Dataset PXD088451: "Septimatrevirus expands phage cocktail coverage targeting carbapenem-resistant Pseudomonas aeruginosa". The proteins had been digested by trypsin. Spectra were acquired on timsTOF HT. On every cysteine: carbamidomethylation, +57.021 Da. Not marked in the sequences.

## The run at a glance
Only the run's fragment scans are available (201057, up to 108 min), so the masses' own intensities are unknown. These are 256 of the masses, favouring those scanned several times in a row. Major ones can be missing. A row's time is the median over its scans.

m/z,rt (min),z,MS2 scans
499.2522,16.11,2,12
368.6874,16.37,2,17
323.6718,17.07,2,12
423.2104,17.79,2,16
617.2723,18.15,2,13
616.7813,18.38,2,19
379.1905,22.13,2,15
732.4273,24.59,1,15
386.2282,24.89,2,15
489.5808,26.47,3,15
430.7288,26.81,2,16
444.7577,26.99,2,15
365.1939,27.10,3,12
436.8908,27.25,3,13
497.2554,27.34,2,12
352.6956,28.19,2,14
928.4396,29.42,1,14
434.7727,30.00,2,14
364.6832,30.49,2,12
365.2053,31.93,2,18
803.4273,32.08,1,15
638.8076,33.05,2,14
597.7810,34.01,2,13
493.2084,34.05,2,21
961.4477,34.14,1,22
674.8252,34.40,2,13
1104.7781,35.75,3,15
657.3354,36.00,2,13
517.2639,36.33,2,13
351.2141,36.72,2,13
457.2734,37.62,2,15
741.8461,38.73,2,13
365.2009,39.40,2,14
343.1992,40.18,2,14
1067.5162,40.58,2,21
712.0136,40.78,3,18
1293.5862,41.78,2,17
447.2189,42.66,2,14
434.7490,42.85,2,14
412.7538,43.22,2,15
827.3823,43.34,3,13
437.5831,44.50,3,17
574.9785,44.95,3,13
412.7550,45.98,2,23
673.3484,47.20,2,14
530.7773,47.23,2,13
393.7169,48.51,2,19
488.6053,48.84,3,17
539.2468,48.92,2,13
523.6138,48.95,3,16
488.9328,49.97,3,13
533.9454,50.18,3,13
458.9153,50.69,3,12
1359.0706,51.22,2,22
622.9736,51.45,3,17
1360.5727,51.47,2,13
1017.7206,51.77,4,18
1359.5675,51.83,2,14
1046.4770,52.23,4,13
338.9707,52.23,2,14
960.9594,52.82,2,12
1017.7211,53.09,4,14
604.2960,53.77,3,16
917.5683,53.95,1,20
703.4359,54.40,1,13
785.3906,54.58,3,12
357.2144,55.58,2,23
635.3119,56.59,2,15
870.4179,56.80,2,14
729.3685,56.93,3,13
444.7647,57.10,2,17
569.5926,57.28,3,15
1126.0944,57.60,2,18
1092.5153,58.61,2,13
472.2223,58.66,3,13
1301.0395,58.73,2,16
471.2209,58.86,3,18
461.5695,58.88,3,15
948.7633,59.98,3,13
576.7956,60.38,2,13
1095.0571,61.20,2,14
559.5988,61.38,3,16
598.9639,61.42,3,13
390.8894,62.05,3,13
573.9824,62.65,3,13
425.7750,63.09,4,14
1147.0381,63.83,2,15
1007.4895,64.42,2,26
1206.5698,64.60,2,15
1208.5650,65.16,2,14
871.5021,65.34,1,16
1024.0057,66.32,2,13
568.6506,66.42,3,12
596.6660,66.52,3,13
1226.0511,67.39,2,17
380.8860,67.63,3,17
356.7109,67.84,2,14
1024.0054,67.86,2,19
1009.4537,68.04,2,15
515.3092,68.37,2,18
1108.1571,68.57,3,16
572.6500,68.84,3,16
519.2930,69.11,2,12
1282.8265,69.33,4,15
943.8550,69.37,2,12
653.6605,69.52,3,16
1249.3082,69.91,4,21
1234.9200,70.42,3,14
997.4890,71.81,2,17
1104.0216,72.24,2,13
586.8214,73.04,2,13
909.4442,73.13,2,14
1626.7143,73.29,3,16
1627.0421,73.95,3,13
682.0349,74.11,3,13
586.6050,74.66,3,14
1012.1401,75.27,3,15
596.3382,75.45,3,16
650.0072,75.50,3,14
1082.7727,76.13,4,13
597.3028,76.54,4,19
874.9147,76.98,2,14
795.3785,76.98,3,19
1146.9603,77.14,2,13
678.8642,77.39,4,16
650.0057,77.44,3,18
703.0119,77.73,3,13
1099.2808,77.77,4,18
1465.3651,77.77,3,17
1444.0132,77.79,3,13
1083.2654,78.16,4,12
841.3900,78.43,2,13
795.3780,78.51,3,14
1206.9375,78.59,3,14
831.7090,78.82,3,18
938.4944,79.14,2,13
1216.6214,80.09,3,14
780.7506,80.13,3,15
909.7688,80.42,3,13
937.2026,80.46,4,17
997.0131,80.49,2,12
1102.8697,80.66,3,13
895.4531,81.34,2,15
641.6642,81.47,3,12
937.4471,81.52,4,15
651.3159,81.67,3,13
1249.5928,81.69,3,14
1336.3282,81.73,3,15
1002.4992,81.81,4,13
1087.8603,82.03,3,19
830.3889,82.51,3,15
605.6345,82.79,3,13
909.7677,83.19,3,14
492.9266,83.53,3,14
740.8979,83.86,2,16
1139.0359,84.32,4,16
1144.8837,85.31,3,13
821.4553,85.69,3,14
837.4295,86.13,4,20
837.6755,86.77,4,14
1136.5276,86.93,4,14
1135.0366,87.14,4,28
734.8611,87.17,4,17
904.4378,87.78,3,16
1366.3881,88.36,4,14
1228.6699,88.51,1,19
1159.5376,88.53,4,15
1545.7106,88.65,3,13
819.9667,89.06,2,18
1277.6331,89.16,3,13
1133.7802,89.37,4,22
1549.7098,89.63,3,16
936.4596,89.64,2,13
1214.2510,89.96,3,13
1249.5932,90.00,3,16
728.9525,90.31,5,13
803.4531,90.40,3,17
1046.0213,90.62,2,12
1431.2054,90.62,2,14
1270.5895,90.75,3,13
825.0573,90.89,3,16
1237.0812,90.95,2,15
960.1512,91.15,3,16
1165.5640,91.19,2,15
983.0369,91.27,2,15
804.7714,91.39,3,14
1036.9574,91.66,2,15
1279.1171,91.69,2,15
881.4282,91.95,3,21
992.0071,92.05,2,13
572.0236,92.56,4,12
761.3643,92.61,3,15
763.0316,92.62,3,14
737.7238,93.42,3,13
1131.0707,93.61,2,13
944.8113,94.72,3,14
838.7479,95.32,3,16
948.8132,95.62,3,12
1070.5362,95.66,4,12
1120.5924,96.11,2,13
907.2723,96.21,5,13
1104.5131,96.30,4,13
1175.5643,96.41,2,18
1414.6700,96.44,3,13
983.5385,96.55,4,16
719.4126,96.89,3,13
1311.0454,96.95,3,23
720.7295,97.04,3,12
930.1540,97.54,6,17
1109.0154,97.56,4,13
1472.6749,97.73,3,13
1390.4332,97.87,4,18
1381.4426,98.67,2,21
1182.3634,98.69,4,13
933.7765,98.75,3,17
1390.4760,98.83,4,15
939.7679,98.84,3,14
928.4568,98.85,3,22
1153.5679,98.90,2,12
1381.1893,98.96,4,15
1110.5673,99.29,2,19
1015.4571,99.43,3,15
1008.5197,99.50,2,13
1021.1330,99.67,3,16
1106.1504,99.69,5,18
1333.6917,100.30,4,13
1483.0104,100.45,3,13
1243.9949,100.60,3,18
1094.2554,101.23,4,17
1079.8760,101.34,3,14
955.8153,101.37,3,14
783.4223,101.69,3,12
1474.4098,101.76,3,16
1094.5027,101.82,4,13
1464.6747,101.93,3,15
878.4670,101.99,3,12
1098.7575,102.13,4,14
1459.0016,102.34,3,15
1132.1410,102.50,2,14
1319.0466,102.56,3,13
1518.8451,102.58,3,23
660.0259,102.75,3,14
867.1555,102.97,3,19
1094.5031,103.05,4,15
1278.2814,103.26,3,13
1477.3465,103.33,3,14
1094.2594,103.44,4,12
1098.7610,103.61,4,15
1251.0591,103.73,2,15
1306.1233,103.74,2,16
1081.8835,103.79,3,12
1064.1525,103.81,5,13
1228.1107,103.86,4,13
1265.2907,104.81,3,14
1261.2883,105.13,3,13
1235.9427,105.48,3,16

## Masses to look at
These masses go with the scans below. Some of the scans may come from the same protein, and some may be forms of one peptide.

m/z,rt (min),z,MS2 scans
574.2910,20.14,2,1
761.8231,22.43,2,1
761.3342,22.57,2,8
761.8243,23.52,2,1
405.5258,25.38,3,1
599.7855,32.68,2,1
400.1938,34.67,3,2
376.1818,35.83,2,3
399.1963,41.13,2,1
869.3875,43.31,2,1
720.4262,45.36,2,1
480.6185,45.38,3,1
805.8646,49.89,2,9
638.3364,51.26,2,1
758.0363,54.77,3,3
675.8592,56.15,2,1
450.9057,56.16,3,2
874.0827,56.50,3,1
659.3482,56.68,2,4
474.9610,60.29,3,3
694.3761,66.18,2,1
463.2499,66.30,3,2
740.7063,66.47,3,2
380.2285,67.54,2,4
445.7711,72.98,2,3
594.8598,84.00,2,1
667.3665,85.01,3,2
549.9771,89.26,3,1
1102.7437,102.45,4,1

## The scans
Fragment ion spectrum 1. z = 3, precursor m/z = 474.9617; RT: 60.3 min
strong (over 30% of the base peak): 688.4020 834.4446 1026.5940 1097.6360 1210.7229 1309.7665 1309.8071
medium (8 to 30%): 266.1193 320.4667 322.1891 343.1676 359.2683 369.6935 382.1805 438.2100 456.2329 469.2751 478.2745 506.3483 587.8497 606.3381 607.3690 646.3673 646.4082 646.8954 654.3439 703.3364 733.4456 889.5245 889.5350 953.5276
Annotated peaks: 359.2683 is y3, 646.4082 is y6, 733.4456 is y7, 889.5350 is y9, 1026.5940 is y10, 1097.6360 is y11, 1210.7229 is y12, 1309.7665 is y13, 322.1891 is int(LAH)
Best candidate: IVLAHGVSTVSLVK (0.99)

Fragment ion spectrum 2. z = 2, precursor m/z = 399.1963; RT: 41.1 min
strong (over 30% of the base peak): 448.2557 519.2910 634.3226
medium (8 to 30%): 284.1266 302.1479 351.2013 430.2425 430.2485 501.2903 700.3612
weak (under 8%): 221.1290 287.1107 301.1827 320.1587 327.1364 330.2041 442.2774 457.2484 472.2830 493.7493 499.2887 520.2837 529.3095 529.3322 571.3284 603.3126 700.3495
Annotated peaks: 351.2013 is y3, 448.2557 is y4, 519.2910 is y5, 634.3226 is y6, 430.2425 is y4-H2O, 284.1266 is int(DAP), 302.1479 is int(PFG)
Best candidate: YDAPFGK (0.98)

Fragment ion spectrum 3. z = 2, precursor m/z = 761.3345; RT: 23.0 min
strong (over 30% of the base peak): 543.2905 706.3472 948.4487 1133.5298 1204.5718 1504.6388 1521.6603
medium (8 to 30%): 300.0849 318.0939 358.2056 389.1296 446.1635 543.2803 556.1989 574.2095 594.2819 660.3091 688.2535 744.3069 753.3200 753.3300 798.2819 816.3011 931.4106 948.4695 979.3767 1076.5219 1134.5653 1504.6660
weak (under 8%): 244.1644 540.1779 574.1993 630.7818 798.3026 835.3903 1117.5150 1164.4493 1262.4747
Annotated peaks: 244.1644 is y2, 358.2056 is y3, 543.2905 is y5, 706.3472 is y6, 948.4487 is y8, 1076.5219 is y9, 1133.5298 is y10, 1204.5718 is y11, 660.3091 is y12(2+), 318.0939 is b3, 389.1296 is b4, 574.2095 is b6, 688.2535 is b7, 816.3011 is b8, 979.3767 is b9, 1164.4493 is b11, 931.4106 is y8-NH3, 594.2819 is y11-NH3(2+), 300.0849 is b3-H2O, 556.1989 is b6-H2O, 798.3026 is b8-H2O, 1521.6603 is parent
Best candidate: DSDAGQNQYGQNPK (0.99)

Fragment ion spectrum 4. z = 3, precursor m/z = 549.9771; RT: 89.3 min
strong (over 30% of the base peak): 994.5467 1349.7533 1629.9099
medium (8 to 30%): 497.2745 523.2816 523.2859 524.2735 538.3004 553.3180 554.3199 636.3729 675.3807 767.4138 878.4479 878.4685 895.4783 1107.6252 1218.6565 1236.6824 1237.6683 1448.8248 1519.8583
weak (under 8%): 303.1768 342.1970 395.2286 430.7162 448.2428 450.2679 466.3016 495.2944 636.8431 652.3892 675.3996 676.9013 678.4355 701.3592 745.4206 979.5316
Annotated peaks: 303.1768 is y2, 553.3180 is y4, 652.3892 is y5, 767.4138 is y6, 895.4783 is y7, 448.2428 is y7(2+), 994.5467 is y8, 1107.6252 is y9, 554.3199 is y9(2+), 1236.6824 is y10, 1349.7533 is y11, 675.3807 is y11(2+), 1448.8248 is y12, 1519.8583 is y13, 878.4479 is y7-NH3, 1218.6565 is y10-H2O, 395.2286 is b4-NH3, 523.2859 is b5-H2O, 524.2735 is b5-NH3, 636.3729 is b6-H2O
Best candidate: QAVLEIVQDVLHQR (0.99)

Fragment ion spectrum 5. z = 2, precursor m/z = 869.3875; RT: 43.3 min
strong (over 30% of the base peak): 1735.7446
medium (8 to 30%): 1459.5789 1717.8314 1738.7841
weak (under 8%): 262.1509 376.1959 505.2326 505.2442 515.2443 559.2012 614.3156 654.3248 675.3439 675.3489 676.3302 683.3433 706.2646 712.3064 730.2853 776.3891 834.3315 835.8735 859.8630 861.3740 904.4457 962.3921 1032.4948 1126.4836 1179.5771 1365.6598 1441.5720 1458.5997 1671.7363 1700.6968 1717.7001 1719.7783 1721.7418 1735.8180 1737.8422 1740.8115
Annotated peaks: 376.1959 is y3, 505.2326 is y4, 675.3439 is y6, 776.3891 is y7, 904.4457 is y8, 1032.4948 is y9, 1179.5771 is y10, 654.3248 is y11(2+), 559.2012 is b5, 706.2646 is b6, 834.3315 is b7, 962.3921 is b8
Best candidate: DGEEQFQQTGLESNR (0.99)

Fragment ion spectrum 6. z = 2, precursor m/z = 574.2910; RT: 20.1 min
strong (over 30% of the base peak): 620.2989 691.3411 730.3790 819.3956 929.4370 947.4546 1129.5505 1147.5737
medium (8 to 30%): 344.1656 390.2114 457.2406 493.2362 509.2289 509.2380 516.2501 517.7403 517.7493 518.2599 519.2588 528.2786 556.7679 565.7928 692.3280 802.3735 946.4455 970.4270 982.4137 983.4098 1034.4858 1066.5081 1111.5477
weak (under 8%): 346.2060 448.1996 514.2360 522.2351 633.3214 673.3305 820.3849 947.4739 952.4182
Annotated peaks: 390.2114 is y3, 519.2588 is y4, 620.2989 is y5, 691.3411 is y6, 819.3956 is y7, 947.4546 is y8, 1034.4858 is y9, 517.7493 is y9(2+), 457.2406 is b4, 528.2786 is b5, 673.3305 is y6-H2O, 802.3735 is y7-NH3, 929.4370 is y8-H2O, 509.2380 is y9-NH3(2+), 1147.5737 is parent
Best candidate: LSQQATEQSR (0.99)
Probable second peptide in the scan: TTSEPATDGAAK [z=2] - 346.2060 is y4, 633.3214 is y7, 730.3790 is y8, 946.4455 is y10

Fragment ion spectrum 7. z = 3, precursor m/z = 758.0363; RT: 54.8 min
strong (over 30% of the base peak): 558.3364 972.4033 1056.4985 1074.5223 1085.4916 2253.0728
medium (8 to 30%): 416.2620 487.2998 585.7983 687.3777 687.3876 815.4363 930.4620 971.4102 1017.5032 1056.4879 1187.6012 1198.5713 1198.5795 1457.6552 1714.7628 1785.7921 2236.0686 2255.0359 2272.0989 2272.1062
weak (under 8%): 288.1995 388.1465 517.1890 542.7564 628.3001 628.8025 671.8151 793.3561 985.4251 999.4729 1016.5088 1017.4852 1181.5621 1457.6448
Annotated peaks: 288.1995 is y2, 416.2620 is y3, 487.2998 is y4, 558.3364 is y5, 687.3777 is y6, 815.4363 is y7, 930.4620 is y8, 1017.5032 is y9, 1074.5223 is y10, 1187.6012 is y11, 972.4033 is b8, 1085.4916 is b9, 1198.5713 is b10, 628.3001 is b11(2+), 671.8151 is b12(2+), 1457.6552 is b13, 793.3561 is b14(2+), 1714.7628 is b15, 1785.7921 is b16, 999.4729 is y9-H2O, 1056.4985 is y10-H2O, 585.7983 is y11-NH3(2+), 388.1465 is int(GSDQ), 628.8025 is b11(2+)+i
Best candidate: VYVHDENN(deam)LIGSDQEAAQLR (0.55) / VYVHDEN(deam)NLIGSDQEAAQLR (0.35)

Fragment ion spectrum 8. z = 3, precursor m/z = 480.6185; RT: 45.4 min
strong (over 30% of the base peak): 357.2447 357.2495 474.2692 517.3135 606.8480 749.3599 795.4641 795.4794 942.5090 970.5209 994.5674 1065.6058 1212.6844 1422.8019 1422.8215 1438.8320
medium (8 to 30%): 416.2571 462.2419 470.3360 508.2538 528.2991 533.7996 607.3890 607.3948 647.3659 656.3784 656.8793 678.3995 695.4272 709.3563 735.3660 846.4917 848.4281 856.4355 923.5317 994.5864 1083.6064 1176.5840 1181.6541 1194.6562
Annotated peaks: 357.2495 is y3, 470.3360 is y4, 607.3948 is y5, 795.4794 is y7, 923.5317 is y8, 994.5674 is y9, 1065.6058 is y10, 1212.6844 is y11, 606.8480 is y11(2+), 656.3784 is y12(2+), 517.3135 is b5, 970.5209 is b9, 1083.6064 is b10, 647.3659 is b12(2+), 1194.6562 is y11-H2O, 656.8793 is y12(2+)+i
Best candidate: KVFAAQTSHLPLK (0.99)

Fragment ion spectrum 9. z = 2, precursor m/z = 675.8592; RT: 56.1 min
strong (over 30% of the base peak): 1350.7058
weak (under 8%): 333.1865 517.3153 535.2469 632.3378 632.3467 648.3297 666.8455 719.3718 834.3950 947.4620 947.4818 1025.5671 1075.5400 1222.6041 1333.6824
Annotated peaks: 535.2469 is y5, 648.3297 is y6, 719.3718 is y7, 834.3950 is y8, 947.4818 is y9, 1075.5400 is y11, 1222.6041 is y12, 333.1865 is b3, 517.3153 is b5, 632.3378 is b6, 666.8455 is parent-H2O(2+), 1350.7058 is parent
Best candidate: KFGALDALSDSAR (0.99)

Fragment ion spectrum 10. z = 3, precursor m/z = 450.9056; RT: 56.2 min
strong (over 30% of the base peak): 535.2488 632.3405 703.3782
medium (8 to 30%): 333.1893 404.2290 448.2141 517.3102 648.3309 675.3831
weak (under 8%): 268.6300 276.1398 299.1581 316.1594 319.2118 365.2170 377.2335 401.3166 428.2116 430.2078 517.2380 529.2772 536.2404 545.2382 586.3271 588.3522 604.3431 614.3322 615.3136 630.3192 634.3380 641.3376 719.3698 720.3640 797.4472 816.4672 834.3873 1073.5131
Same neutral mass as scan 9, in a different charge state and at about the same time. Recurring here: scan 9's b3, b5, b6, y5, y6, y7 and y8.
Annotated peaks: 448.2141 is y4, 535.2488 is y5, 648.3309 is y6, 719.3698 is y7, 834.3873 is y8, 333.1893 is b3, 404.2290 is b4, 517.3102 is b5, 632.3405 is b6, 703.3782 is b7, 816.4672 is b8, 430.2078 is y4-H2O, 517.2380 is y5-H2O, 630.3192 is y6-H2O, 316.1594 is b3-NH3, 614.3322 is b6-H2O, 615.3136 is b6-NH3, 604.3431 is a6, 675.3831 is a7
Best candidate: KFGALDALSDSAR (0.99)

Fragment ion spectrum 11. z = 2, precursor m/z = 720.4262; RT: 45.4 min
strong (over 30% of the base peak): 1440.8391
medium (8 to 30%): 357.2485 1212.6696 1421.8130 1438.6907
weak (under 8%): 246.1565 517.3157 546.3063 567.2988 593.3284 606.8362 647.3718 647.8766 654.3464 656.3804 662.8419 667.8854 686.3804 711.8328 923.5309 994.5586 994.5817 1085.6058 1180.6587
Same neutral mass as scan 8, at another charge and at about the same time. Shared peaks include that scan's b5, b12(2+), y3, y8, y9, y11, y11(2+) and y12(2+).
Annotated peaks: 357.2485 is y3, 923.5309 is y8, 994.5586 is y9, 1212.6696 is y11, 606.8362 is y11(2+), 656.3804 is y12(2+), 517.3157 is b5, 1180.6587 is b11, 647.3718 is b12(2+)
Best candidate: KVFAAQTSHLPLK (0.99)

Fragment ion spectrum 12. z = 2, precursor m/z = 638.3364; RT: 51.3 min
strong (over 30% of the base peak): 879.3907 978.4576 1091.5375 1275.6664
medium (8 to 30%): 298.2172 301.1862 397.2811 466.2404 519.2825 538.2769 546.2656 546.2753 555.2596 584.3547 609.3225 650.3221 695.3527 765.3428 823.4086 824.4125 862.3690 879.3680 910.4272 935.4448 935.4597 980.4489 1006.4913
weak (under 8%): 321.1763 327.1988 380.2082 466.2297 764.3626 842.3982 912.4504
Annotated peaks: 519.2825 is y5, 650.3221 is y6, 765.3428 is y7, 879.3907 is y8, 978.4576 is y9, 1091.5375 is y10, 546.2753 is y10(2+), 298.2172 is b3, 397.2811 is b4, 327.1988 is y3-H2O, 862.3690 is y8-NH3, 609.3225 is b6-NH3, 1275.6664 is parent
Best candidate: ALIVNDMSSTPK (0.99)

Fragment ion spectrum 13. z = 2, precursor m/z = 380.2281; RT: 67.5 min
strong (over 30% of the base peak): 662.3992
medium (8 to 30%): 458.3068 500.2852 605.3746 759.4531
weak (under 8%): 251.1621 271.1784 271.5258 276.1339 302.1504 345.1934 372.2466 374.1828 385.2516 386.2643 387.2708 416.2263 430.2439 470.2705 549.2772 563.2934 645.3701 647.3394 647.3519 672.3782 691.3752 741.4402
Annotated peaks: 387.2708 is y3, 458.3068 is y4, 605.3746 is y5, 662.3992 is y6, 302.1504 is b3, 271.1784 is y2-NH3, 645.3701 is y6-NH3, 759.4531 is parent, 276.1339 is int(GFA)
Best candidate: PGFAVIR (0.98)

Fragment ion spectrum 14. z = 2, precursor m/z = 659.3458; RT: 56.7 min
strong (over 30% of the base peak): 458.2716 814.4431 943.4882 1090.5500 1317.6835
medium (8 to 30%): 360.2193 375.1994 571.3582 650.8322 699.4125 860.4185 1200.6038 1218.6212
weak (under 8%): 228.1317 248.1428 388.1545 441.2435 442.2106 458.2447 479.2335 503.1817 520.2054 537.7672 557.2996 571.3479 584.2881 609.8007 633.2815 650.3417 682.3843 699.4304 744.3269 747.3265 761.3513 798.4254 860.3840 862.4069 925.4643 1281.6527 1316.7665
Annotated peaks: 458.2716 is y4, 571.3582 is y5, 699.4125 is y6, 814.4431 is y7, 943.4882 is y8, 1090.5500 is y9, 1218.6212 is y10, 609.8007 is y10(2+), 228.1317 is b2, 375.1994 is b3, 747.3265 is b6, 860.4185 is b7, 441.2435 is y4-NH3, 682.3843 is y6-NH3, 925.4643 is y8-H2O, 1200.6038 is y10-H2O, 650.3417 is parent-H2O(2+), 650.8322 is parent-NH3(2+), 1317.6835 is parent, 520.2054 is int(QFED)
Best candidate: VQFEDQLPVSR (0.99)

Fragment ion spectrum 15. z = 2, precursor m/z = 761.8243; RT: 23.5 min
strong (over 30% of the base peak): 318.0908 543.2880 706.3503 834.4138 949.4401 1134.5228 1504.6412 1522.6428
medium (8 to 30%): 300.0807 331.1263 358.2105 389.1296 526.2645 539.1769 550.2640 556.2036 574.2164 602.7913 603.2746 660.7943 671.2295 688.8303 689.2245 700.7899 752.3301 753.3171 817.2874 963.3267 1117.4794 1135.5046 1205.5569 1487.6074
Against scan 3, this peptide measures about 0.98 Da heavier. The peaks in common include that scan's b3, b4, b6, y3, y5 and y6. Moved by the same mass: scan 3's b7 to 689.2245, b8 to 817.2874, y8 to 949.4401, y10 to 1134.5228, y11 to 1205.5569.
Annotated peaks: 358.2105 is y3, 543.2880 is y5, 706.3503 is y6, 834.4138 is y7, 949.4401 is y8, 1134.5228 is y10, 1205.5569 is y11, 603.2746 is y11(2+), 660.7943 is y12(2+), 318.0908 is b3, 389.1296 is b4, 574.2164 is b6, 689.2245 is b7, 817.2874 is b8, 526.2645 is y5-NH3, 1117.4794 is y10-NH3, 300.0807 is b3-H2O, 556.2036 is b6-H2O, 671.2295 is b7-H2O, 963.3267 is b9-NH3, 753.3171 is parent-NH3(2+), 1522.6428 is parent, 331.1263 is int(SDAG)
Best candidate: DSDAGQN(deam)QYGQNPK (0.99)

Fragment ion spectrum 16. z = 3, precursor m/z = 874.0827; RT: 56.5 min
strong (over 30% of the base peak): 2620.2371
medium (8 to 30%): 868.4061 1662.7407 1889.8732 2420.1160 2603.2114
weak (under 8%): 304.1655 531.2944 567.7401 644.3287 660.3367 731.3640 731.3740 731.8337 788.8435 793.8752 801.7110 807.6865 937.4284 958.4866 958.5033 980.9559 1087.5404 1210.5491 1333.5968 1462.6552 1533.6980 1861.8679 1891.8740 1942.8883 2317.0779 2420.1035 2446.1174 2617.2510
Annotated peaks: 304.1655 is y2, 531.2944 is y4, 660.3367 is y5, 731.3640 is y6, 958.5033 is y8, 1087.5404 is y9, 793.8752 is y14(2+), 2420.1035 is y21, 1210.5491 is y21(2+), 1462.6552 is b13, 731.8337 is b13(2+), 1533.6980 is b14, 1662.7407 is b15, 1889.8732 is b17, 980.9559 is b18(2+), 2317.0779 is b21, 2446.1174 is b22, 1942.8883 is b18-H2O, 1861.8679 is a17, 868.4061 is parent-NH3(3+), 2620.2371 is parent
Best candidate: ISPEQDHQVNADQAENLAEQVER (0.90)

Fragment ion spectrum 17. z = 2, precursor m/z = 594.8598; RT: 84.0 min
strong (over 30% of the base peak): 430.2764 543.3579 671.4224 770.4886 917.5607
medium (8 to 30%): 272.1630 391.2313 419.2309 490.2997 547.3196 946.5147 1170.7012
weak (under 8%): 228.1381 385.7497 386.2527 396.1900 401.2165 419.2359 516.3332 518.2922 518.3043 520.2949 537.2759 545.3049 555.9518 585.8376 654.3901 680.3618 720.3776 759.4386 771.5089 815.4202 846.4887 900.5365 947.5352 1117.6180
Annotated peaks: 430.2764 is y4, 543.3579 is y5, 671.4224 is y6, 770.4886 is y7, 385.7497 is y7(2+), 917.5607 is y8, 272.1630 is b3, 419.2309 is b4, 518.2922 is b5, 759.4386 is b7, 654.3901 is y6-NH3, 900.5365 is y8-NH3, 401.2165 is b4-H2O, 490.2997 is a5
Best candidate: TGLFVQLAALR (0.99)

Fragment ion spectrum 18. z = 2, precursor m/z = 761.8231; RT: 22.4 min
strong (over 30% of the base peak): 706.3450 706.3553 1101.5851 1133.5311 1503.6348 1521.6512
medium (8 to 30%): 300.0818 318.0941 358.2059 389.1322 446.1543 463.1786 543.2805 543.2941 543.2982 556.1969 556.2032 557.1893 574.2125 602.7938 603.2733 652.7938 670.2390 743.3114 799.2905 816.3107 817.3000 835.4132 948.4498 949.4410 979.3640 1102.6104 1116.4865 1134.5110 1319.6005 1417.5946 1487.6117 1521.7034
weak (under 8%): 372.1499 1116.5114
Annotated peaks: 358.2059 is y3, 543.2941 is y5, 706.3553 is y6, 948.4498 is y8, 1133.5311 is y10, 602.7938 is y11(2+), 1319.6005 is y12, 318.0941 is b3, 389.1322 is b4, 446.1543 is b5, 574.2125 is b6, 816.3107 is b8, 979.3640 is b9, 1116.5114 is y10-NH3, 300.0818 is b3-H2O, 556.1969 is b6-H2O, 557.1893 is b6-NH3, 670.2390 is b7-H2O, 799.2905 is b8-NH3, 1521.6512 is parent, 372.1499 is int(DAGQ)
Best candidate: DSDAGQNQYGQNPK selected as M+1 (0.50) / DSDAGQN(deam)QYGQNPK (0.25) / DSDAGQNQ(deam)YGQNPK (0.15)

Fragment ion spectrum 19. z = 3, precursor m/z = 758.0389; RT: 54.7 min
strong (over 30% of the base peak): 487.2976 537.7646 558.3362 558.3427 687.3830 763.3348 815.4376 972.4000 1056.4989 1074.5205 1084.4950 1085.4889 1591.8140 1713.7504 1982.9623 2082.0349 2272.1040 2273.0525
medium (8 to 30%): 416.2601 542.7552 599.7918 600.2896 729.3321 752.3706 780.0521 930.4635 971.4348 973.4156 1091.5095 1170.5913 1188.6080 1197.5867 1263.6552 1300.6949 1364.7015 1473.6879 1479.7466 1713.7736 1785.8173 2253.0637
Annotated peaks: 416.2601 is y3, 487.2976 is y4, 558.3362 is y5, 687.3830 is y6, 815.4376 is y7, 930.4635 is y8, 1074.5205 is y10, 537.7646 is y10(2+), 1300.6949 is y12, 972.4000 is b8, 1085.4889 is b9, 599.7918 is b10(2+), 729.3321 is b13(2+), 1785.8173 is b16, 1056.4989 is y10-H2O, 1170.5913 is y11-NH3, 752.3706 is parent-NH3(3+), 600.2896 is b10(2+)+i
Best candidate: VYVHDENN(deam)LIGSDQEAAQLR (0.55) / VYVHDENNLIGSDQEAAQLR selected as M+1 (0.15) / VYVHDEN(deam)NLIGSDQEAAQLR (0.15)

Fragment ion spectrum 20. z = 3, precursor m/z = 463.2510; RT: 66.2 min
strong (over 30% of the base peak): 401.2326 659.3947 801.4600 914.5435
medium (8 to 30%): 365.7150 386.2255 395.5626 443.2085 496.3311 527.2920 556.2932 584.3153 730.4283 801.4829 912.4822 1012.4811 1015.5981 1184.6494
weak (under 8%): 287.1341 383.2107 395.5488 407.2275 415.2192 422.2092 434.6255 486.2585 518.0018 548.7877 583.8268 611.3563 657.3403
Annotated peaks: 496.3311 is y4, 659.3947 is y5, 730.4283 is y6, 365.7150 is y6(2+), 801.4600 is y7, 401.2326 is y7(2+), 914.5435 is y8, 1015.5981 is y9, 1184.6494 is y10-NH3, 657.3403 is y11-NH3(2+)
Best candidate: GEWTLAAYHIVK (0.99)

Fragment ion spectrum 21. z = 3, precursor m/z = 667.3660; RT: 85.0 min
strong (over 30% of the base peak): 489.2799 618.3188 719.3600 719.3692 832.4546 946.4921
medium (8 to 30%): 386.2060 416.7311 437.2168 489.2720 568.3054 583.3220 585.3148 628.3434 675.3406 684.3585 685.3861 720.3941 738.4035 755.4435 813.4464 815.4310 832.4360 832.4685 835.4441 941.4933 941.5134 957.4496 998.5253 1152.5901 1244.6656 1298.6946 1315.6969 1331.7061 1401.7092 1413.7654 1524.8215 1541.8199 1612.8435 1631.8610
Annotated peaks: 489.2799 is y4, 618.3188 is y5, 719.3692 is y6, 832.4546 is y7, 416.7311 is y7(2+), 946.4921 is y8, 1244.6656 is y11, 1315.6969 is y12, 815.4310 is y15(2+), 685.3861 is b7, 813.4464 is b9, 941.5134 is b10, 585.3148 is y10-H2O(2+), 1524.8215 is y14-H2O, 1612.8435 is y15-NH3, 568.3054 is b6-H2O, 738.4035 is b8-H2O, 386.2060 is int(SQVA)
Best candidate: GLSLSQVAGQLNLTENSLR (0.99)

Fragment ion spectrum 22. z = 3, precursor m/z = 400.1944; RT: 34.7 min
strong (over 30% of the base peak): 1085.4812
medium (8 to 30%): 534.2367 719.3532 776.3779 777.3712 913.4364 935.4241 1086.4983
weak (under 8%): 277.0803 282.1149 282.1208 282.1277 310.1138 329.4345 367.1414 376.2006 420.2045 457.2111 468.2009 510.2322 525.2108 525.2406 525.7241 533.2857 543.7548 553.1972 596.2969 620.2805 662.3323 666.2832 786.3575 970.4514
Annotated peaks: 420.2045 is y3, 533.2857 is y4, 662.3323 is y5, 719.3532 is y6, 776.3779 is y7, 913.4364 is y8, 457.2111 is y8(2+), 970.4514 is y9, 1085.4812 is y10, 666.2832 is b7, 534.2367 is y10-H2O(2+), 310.1138 is int(DGH)
Best candidate: LDGHGGELMNR (0.99)

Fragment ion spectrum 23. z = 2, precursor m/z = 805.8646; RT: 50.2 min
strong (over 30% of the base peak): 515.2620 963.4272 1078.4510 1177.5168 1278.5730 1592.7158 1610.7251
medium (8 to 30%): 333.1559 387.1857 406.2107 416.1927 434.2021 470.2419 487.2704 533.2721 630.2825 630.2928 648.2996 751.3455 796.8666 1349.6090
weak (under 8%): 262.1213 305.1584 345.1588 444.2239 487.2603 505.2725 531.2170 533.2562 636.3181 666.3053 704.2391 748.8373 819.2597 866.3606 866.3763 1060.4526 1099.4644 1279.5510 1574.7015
Annotated peaks: 636.3181 is y6, 751.3455 is y7, 866.3763 is y8, 963.4272 is y9, 1078.4510 is y10, 1177.5168 is y11, 1278.5730 is y12, 1349.6090 is y13, 748.8373 is y14(2+), 262.1213 is b3, 333.1559 is b4, 434.2021 is b5, 533.2721 is b6, 648.2996 is b7, 1060.4526 is y10-H2O, 531.2170 is y10-NH3(2+), 666.3053 is y13-H2O(2+), 416.1927 is b5-H2O, 515.2620 is b6-H2O, 630.2928 is b7-H2O, 305.1584 is a4, 406.2107 is a5, 796.8666 is parent-H2O(2+), 1610.7251 is parent, 387.1857 is int(ATVD)
Best candidate: GGFATVDPDDSSSDIK (0.99)

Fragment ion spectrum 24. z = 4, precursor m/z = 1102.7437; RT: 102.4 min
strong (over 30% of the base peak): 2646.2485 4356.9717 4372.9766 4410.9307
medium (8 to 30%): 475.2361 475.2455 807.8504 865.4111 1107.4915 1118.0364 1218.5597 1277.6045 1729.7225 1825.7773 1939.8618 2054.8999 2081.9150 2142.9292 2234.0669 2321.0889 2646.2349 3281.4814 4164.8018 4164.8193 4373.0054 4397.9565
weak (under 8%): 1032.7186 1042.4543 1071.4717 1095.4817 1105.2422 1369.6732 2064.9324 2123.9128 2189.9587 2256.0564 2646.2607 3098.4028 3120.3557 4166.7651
Annotated peaks: 1939.8618 is y17, 1042.4543 is b10, 807.8504 is b14(2+), 1729.7225 is b15, 2054.8999 is b18
Best candidate: GW(ox)PEEGIEAGTRWEDVPEDWLCPDCGVGKLDFEMIEIG (0.20) / GWPEEGIEAGTRW(ox)EDVPEDWLCPDCGVGKLDFEMIEIG (0.10)

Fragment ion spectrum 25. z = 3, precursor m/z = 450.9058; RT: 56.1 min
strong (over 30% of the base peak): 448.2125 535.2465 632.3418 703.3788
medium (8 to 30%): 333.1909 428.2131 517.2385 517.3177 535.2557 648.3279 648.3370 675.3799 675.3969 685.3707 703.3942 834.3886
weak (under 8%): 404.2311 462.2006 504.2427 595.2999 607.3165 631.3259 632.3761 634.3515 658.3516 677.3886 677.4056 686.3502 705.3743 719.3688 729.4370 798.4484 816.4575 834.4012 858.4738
The same precursor as scan 10 and at about the same time. Shared peaks include scan 10's b6, b7, b8, y4, y5, y6, y7 and y8.
Annotated peaks: 448.2125 is y4, 535.2465 is y5, 648.3279 is y6, 719.3688 is y7, 834.4012 is y8, 333.1909 is b3, 404.2311 is b4, 517.3177 is b5, 632.3418 is b6, 703.3788 is b7, 816.4575 is b8, 517.2385 is y5-H2O, 685.3707 is b7-H2O, 686.3502 is b7-NH3, 798.4484 is b8-H2O, 675.3799 is a7
Best candidate: KFGALDALSDSAR (0.99)

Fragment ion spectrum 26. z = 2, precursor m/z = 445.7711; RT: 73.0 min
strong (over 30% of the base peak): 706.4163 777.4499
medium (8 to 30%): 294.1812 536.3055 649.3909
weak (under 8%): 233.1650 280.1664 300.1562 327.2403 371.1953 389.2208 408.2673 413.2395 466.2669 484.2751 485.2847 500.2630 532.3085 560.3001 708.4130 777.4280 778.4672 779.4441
Annotated peaks: 294.1812 is y2, 536.3055 is y4, 649.3909 is y5, 706.4163 is y6, 777.4499 is y7, 484.2751 is b5, 466.2669 is b5-H2O, 300.1562 is int(GLE), 413.2395 is int(GLEL)
Best candidate: LAGLELFK (0.99)

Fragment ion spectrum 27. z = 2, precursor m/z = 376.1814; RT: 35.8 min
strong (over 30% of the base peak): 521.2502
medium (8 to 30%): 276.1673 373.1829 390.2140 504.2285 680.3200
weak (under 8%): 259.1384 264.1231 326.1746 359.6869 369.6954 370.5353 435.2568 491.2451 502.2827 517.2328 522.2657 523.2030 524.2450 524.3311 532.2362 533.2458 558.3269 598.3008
Annotated peaks: nothing assigned
Best candidate: unidentified

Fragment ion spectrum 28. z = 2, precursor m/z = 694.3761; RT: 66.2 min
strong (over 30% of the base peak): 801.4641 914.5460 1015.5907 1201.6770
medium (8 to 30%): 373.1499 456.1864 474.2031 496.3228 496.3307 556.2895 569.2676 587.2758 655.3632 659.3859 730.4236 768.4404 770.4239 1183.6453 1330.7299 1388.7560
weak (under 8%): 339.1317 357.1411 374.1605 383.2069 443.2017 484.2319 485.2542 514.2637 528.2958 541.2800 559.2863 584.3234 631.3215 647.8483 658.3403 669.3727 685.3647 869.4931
Same neutral mass as scan 20, at another charge and at about the same time. Shared peaks include scan 20's y4, y5, y6, y7, y8 and y9.
Annotated peaks: 496.3228 is y4, 659.3859 is y5, 730.4236 is y6, 801.4641 is y7, 914.5460 is y8, 1015.5907 is y9, 1201.6770 is y10, 373.1499 is b3, 474.2031 is b4, 587.2758 is b5, 456.1864 is b4-H2O, 569.2676 is b5-H2O, 559.2863 is a5, 685.3647 is parent-H2O(2+), 443.2017 is int(AAYH)
Best candidate: GEWTLAAYHIVK (0.99)

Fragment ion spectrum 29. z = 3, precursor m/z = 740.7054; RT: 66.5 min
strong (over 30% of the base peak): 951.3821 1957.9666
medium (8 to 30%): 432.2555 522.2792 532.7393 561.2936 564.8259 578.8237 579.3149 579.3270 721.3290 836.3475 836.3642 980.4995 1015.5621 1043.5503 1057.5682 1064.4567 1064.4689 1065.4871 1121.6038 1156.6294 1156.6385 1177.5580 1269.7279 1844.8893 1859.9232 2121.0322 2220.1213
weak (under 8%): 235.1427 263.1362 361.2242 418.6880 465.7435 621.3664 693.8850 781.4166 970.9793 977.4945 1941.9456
Annotated peaks: 361.2242 is y3, 432.2555 is y4, 561.2936 is y5, 721.3290 is y6, 836.3642 is y7, 418.6880 is y7(2+), 951.3821 is y8, 1064.4689 is y9, 532.7393 is y9(2+), 1177.5580 is y10, 1844.8893 is y16, 1957.9666 is y17, 2121.0322 is y18, 263.1362 is b2, 465.7435 is b8(2+), 1043.5503 is b9, 522.2792 is b9(2+), 1156.6385 is b10, 578.8237 is b10(2+), 1269.7279 is b11, 1941.9456 is b17-NH3, 970.9793 is b17-H2O(2+), 235.1427 is a2, 1015.5621 is a9, 579.3270 is b10(2+)+i
Best candidate: VYIDRPEGILIDDCEAVSR (0.99)

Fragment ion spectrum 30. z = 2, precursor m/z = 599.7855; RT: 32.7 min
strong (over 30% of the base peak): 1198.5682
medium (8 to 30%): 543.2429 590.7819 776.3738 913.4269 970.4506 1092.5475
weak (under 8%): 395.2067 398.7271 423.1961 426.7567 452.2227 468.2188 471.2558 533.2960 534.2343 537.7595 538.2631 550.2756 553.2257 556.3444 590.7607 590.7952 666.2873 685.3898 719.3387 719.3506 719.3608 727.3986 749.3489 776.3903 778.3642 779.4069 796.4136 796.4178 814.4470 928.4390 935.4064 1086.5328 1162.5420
Same neutral mass as scan 22, in a different charge state, but 2 min earlier. Recurring here: that scan's b7, y4, y6, y7, y8 and y9.
Annotated peaks: 533.2960 is y4, 719.3506 is y6, 776.3738 is y7, 913.4269 is y8, 970.4506 is y9, 543.2429 is y10(2+), 423.1961 is b4, 666.2873 is b7, 534.2343 is y10-H2O(2+), 395.2067 is a4, 590.7819 is parent-H2O(2+), 1198.5682 is parent
Best candidate: LDGHGGELMNR (0.99)

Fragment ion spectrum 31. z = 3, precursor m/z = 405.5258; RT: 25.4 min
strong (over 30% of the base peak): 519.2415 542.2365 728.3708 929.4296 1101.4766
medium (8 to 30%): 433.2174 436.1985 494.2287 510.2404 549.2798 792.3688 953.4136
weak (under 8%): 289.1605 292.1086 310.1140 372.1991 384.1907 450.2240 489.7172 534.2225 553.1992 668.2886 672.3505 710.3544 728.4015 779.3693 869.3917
Against scan 22, this peptide measures about 15.99 Da heavier. Shifted by that mass: scan 22's y3 to 436.1985, y4 to 549.2798, y7 to 792.3688, y8 to 929.4296, y10 to 1101.4766.
Annotated peaks: 289.1605 is y2, 436.1985 is y3, 549.2798 is y4, 792.3688 is y7, 929.4296 is y8, 1101.4766 is y10, 779.3693 is b8, 372.1991 is y3-CH4SO, 728.3708 is y7-CH4SO, 542.2365 is y10-H2O(2+), 384.1907 is parent-CH4SO(3+), 310.1140 is int(DGH)
Best candidate: LDGHGGELM(ox)NR (0.99)

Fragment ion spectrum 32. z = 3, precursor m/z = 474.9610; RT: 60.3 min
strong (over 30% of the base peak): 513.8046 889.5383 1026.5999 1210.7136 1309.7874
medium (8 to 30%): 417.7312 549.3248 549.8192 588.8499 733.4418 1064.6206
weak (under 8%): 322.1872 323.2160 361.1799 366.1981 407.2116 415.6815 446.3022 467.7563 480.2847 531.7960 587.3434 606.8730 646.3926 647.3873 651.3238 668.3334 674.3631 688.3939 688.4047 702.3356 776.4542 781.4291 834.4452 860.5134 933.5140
Same precursor as scan 1 and at about the same time. Shared peaks include that scan's y7, y9, y10, y12 and y13.
Annotated peaks: 446.3022 is y4, 733.4418 is y7, 889.5383 is y9, 1026.5999 is y10, 513.8046 is y10(2+), 549.3248 is y11(2+), 1210.7136 is y12, 1309.7874 is y13, 1064.6206 is b11, 646.3926 is y13-H2O(2+), 860.5134 is b9-H2O, 480.2847 is b10-H2O(2+), 322.1872 is int(LAH)
Best candidate: IVLAHGVSTVSLVK (0.99)

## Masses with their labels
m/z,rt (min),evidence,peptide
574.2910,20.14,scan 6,LSQQATEQSR
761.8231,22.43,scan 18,DSDAGQNQYGQNPK selected as M+1 (modification uncertain)
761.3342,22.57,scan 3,DSDAGQNQYGQNPK
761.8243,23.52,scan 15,DSDAGQN(deam)QYGQNPK
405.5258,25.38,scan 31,LDGHGGELM(ox)NR
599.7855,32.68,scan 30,LDGHGGELMNR
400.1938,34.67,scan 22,LDGHGGELMNR
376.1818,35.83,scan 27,unknown
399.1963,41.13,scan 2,YDAPFGK
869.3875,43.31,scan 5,DGEEQFQQTGLESNR
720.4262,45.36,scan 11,KVFAAQTSHLPLK
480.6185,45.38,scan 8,KVFAAQTSHLPLK
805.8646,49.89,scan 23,GGFATVDPDDSSSDIK
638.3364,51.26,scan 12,ALIVNDMSSTPK
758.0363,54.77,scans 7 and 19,VYVHDENN(deam)LIGSDQEAAQLR (site uncertain)
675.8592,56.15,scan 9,KFGALDALSDSAR
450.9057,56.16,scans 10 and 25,KFGALDALSDSAR
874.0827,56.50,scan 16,ISPEQDHQVNADQAENLAEQVER
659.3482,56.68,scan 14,VQFEDQLPVSR
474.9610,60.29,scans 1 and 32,IVLAHGVSTVSLVK
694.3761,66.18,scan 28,GEWTLAAYHIVK
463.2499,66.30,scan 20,GEWTLAAYHIVK
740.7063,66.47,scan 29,VYIDRPEGILIDDCEAVSR
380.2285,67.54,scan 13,PGFAVIR
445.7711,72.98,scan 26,LAGLELFK
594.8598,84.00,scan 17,TGLFVQLAALR
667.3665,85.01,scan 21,GLSLSQVAGQLNLTENSLR
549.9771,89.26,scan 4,QAVLEIVQDVLHQR
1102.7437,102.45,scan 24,GW(ox)PEEGIEAGTRWEDVPEDWLCPDCGVGKLDFEMIEIG (only a guess)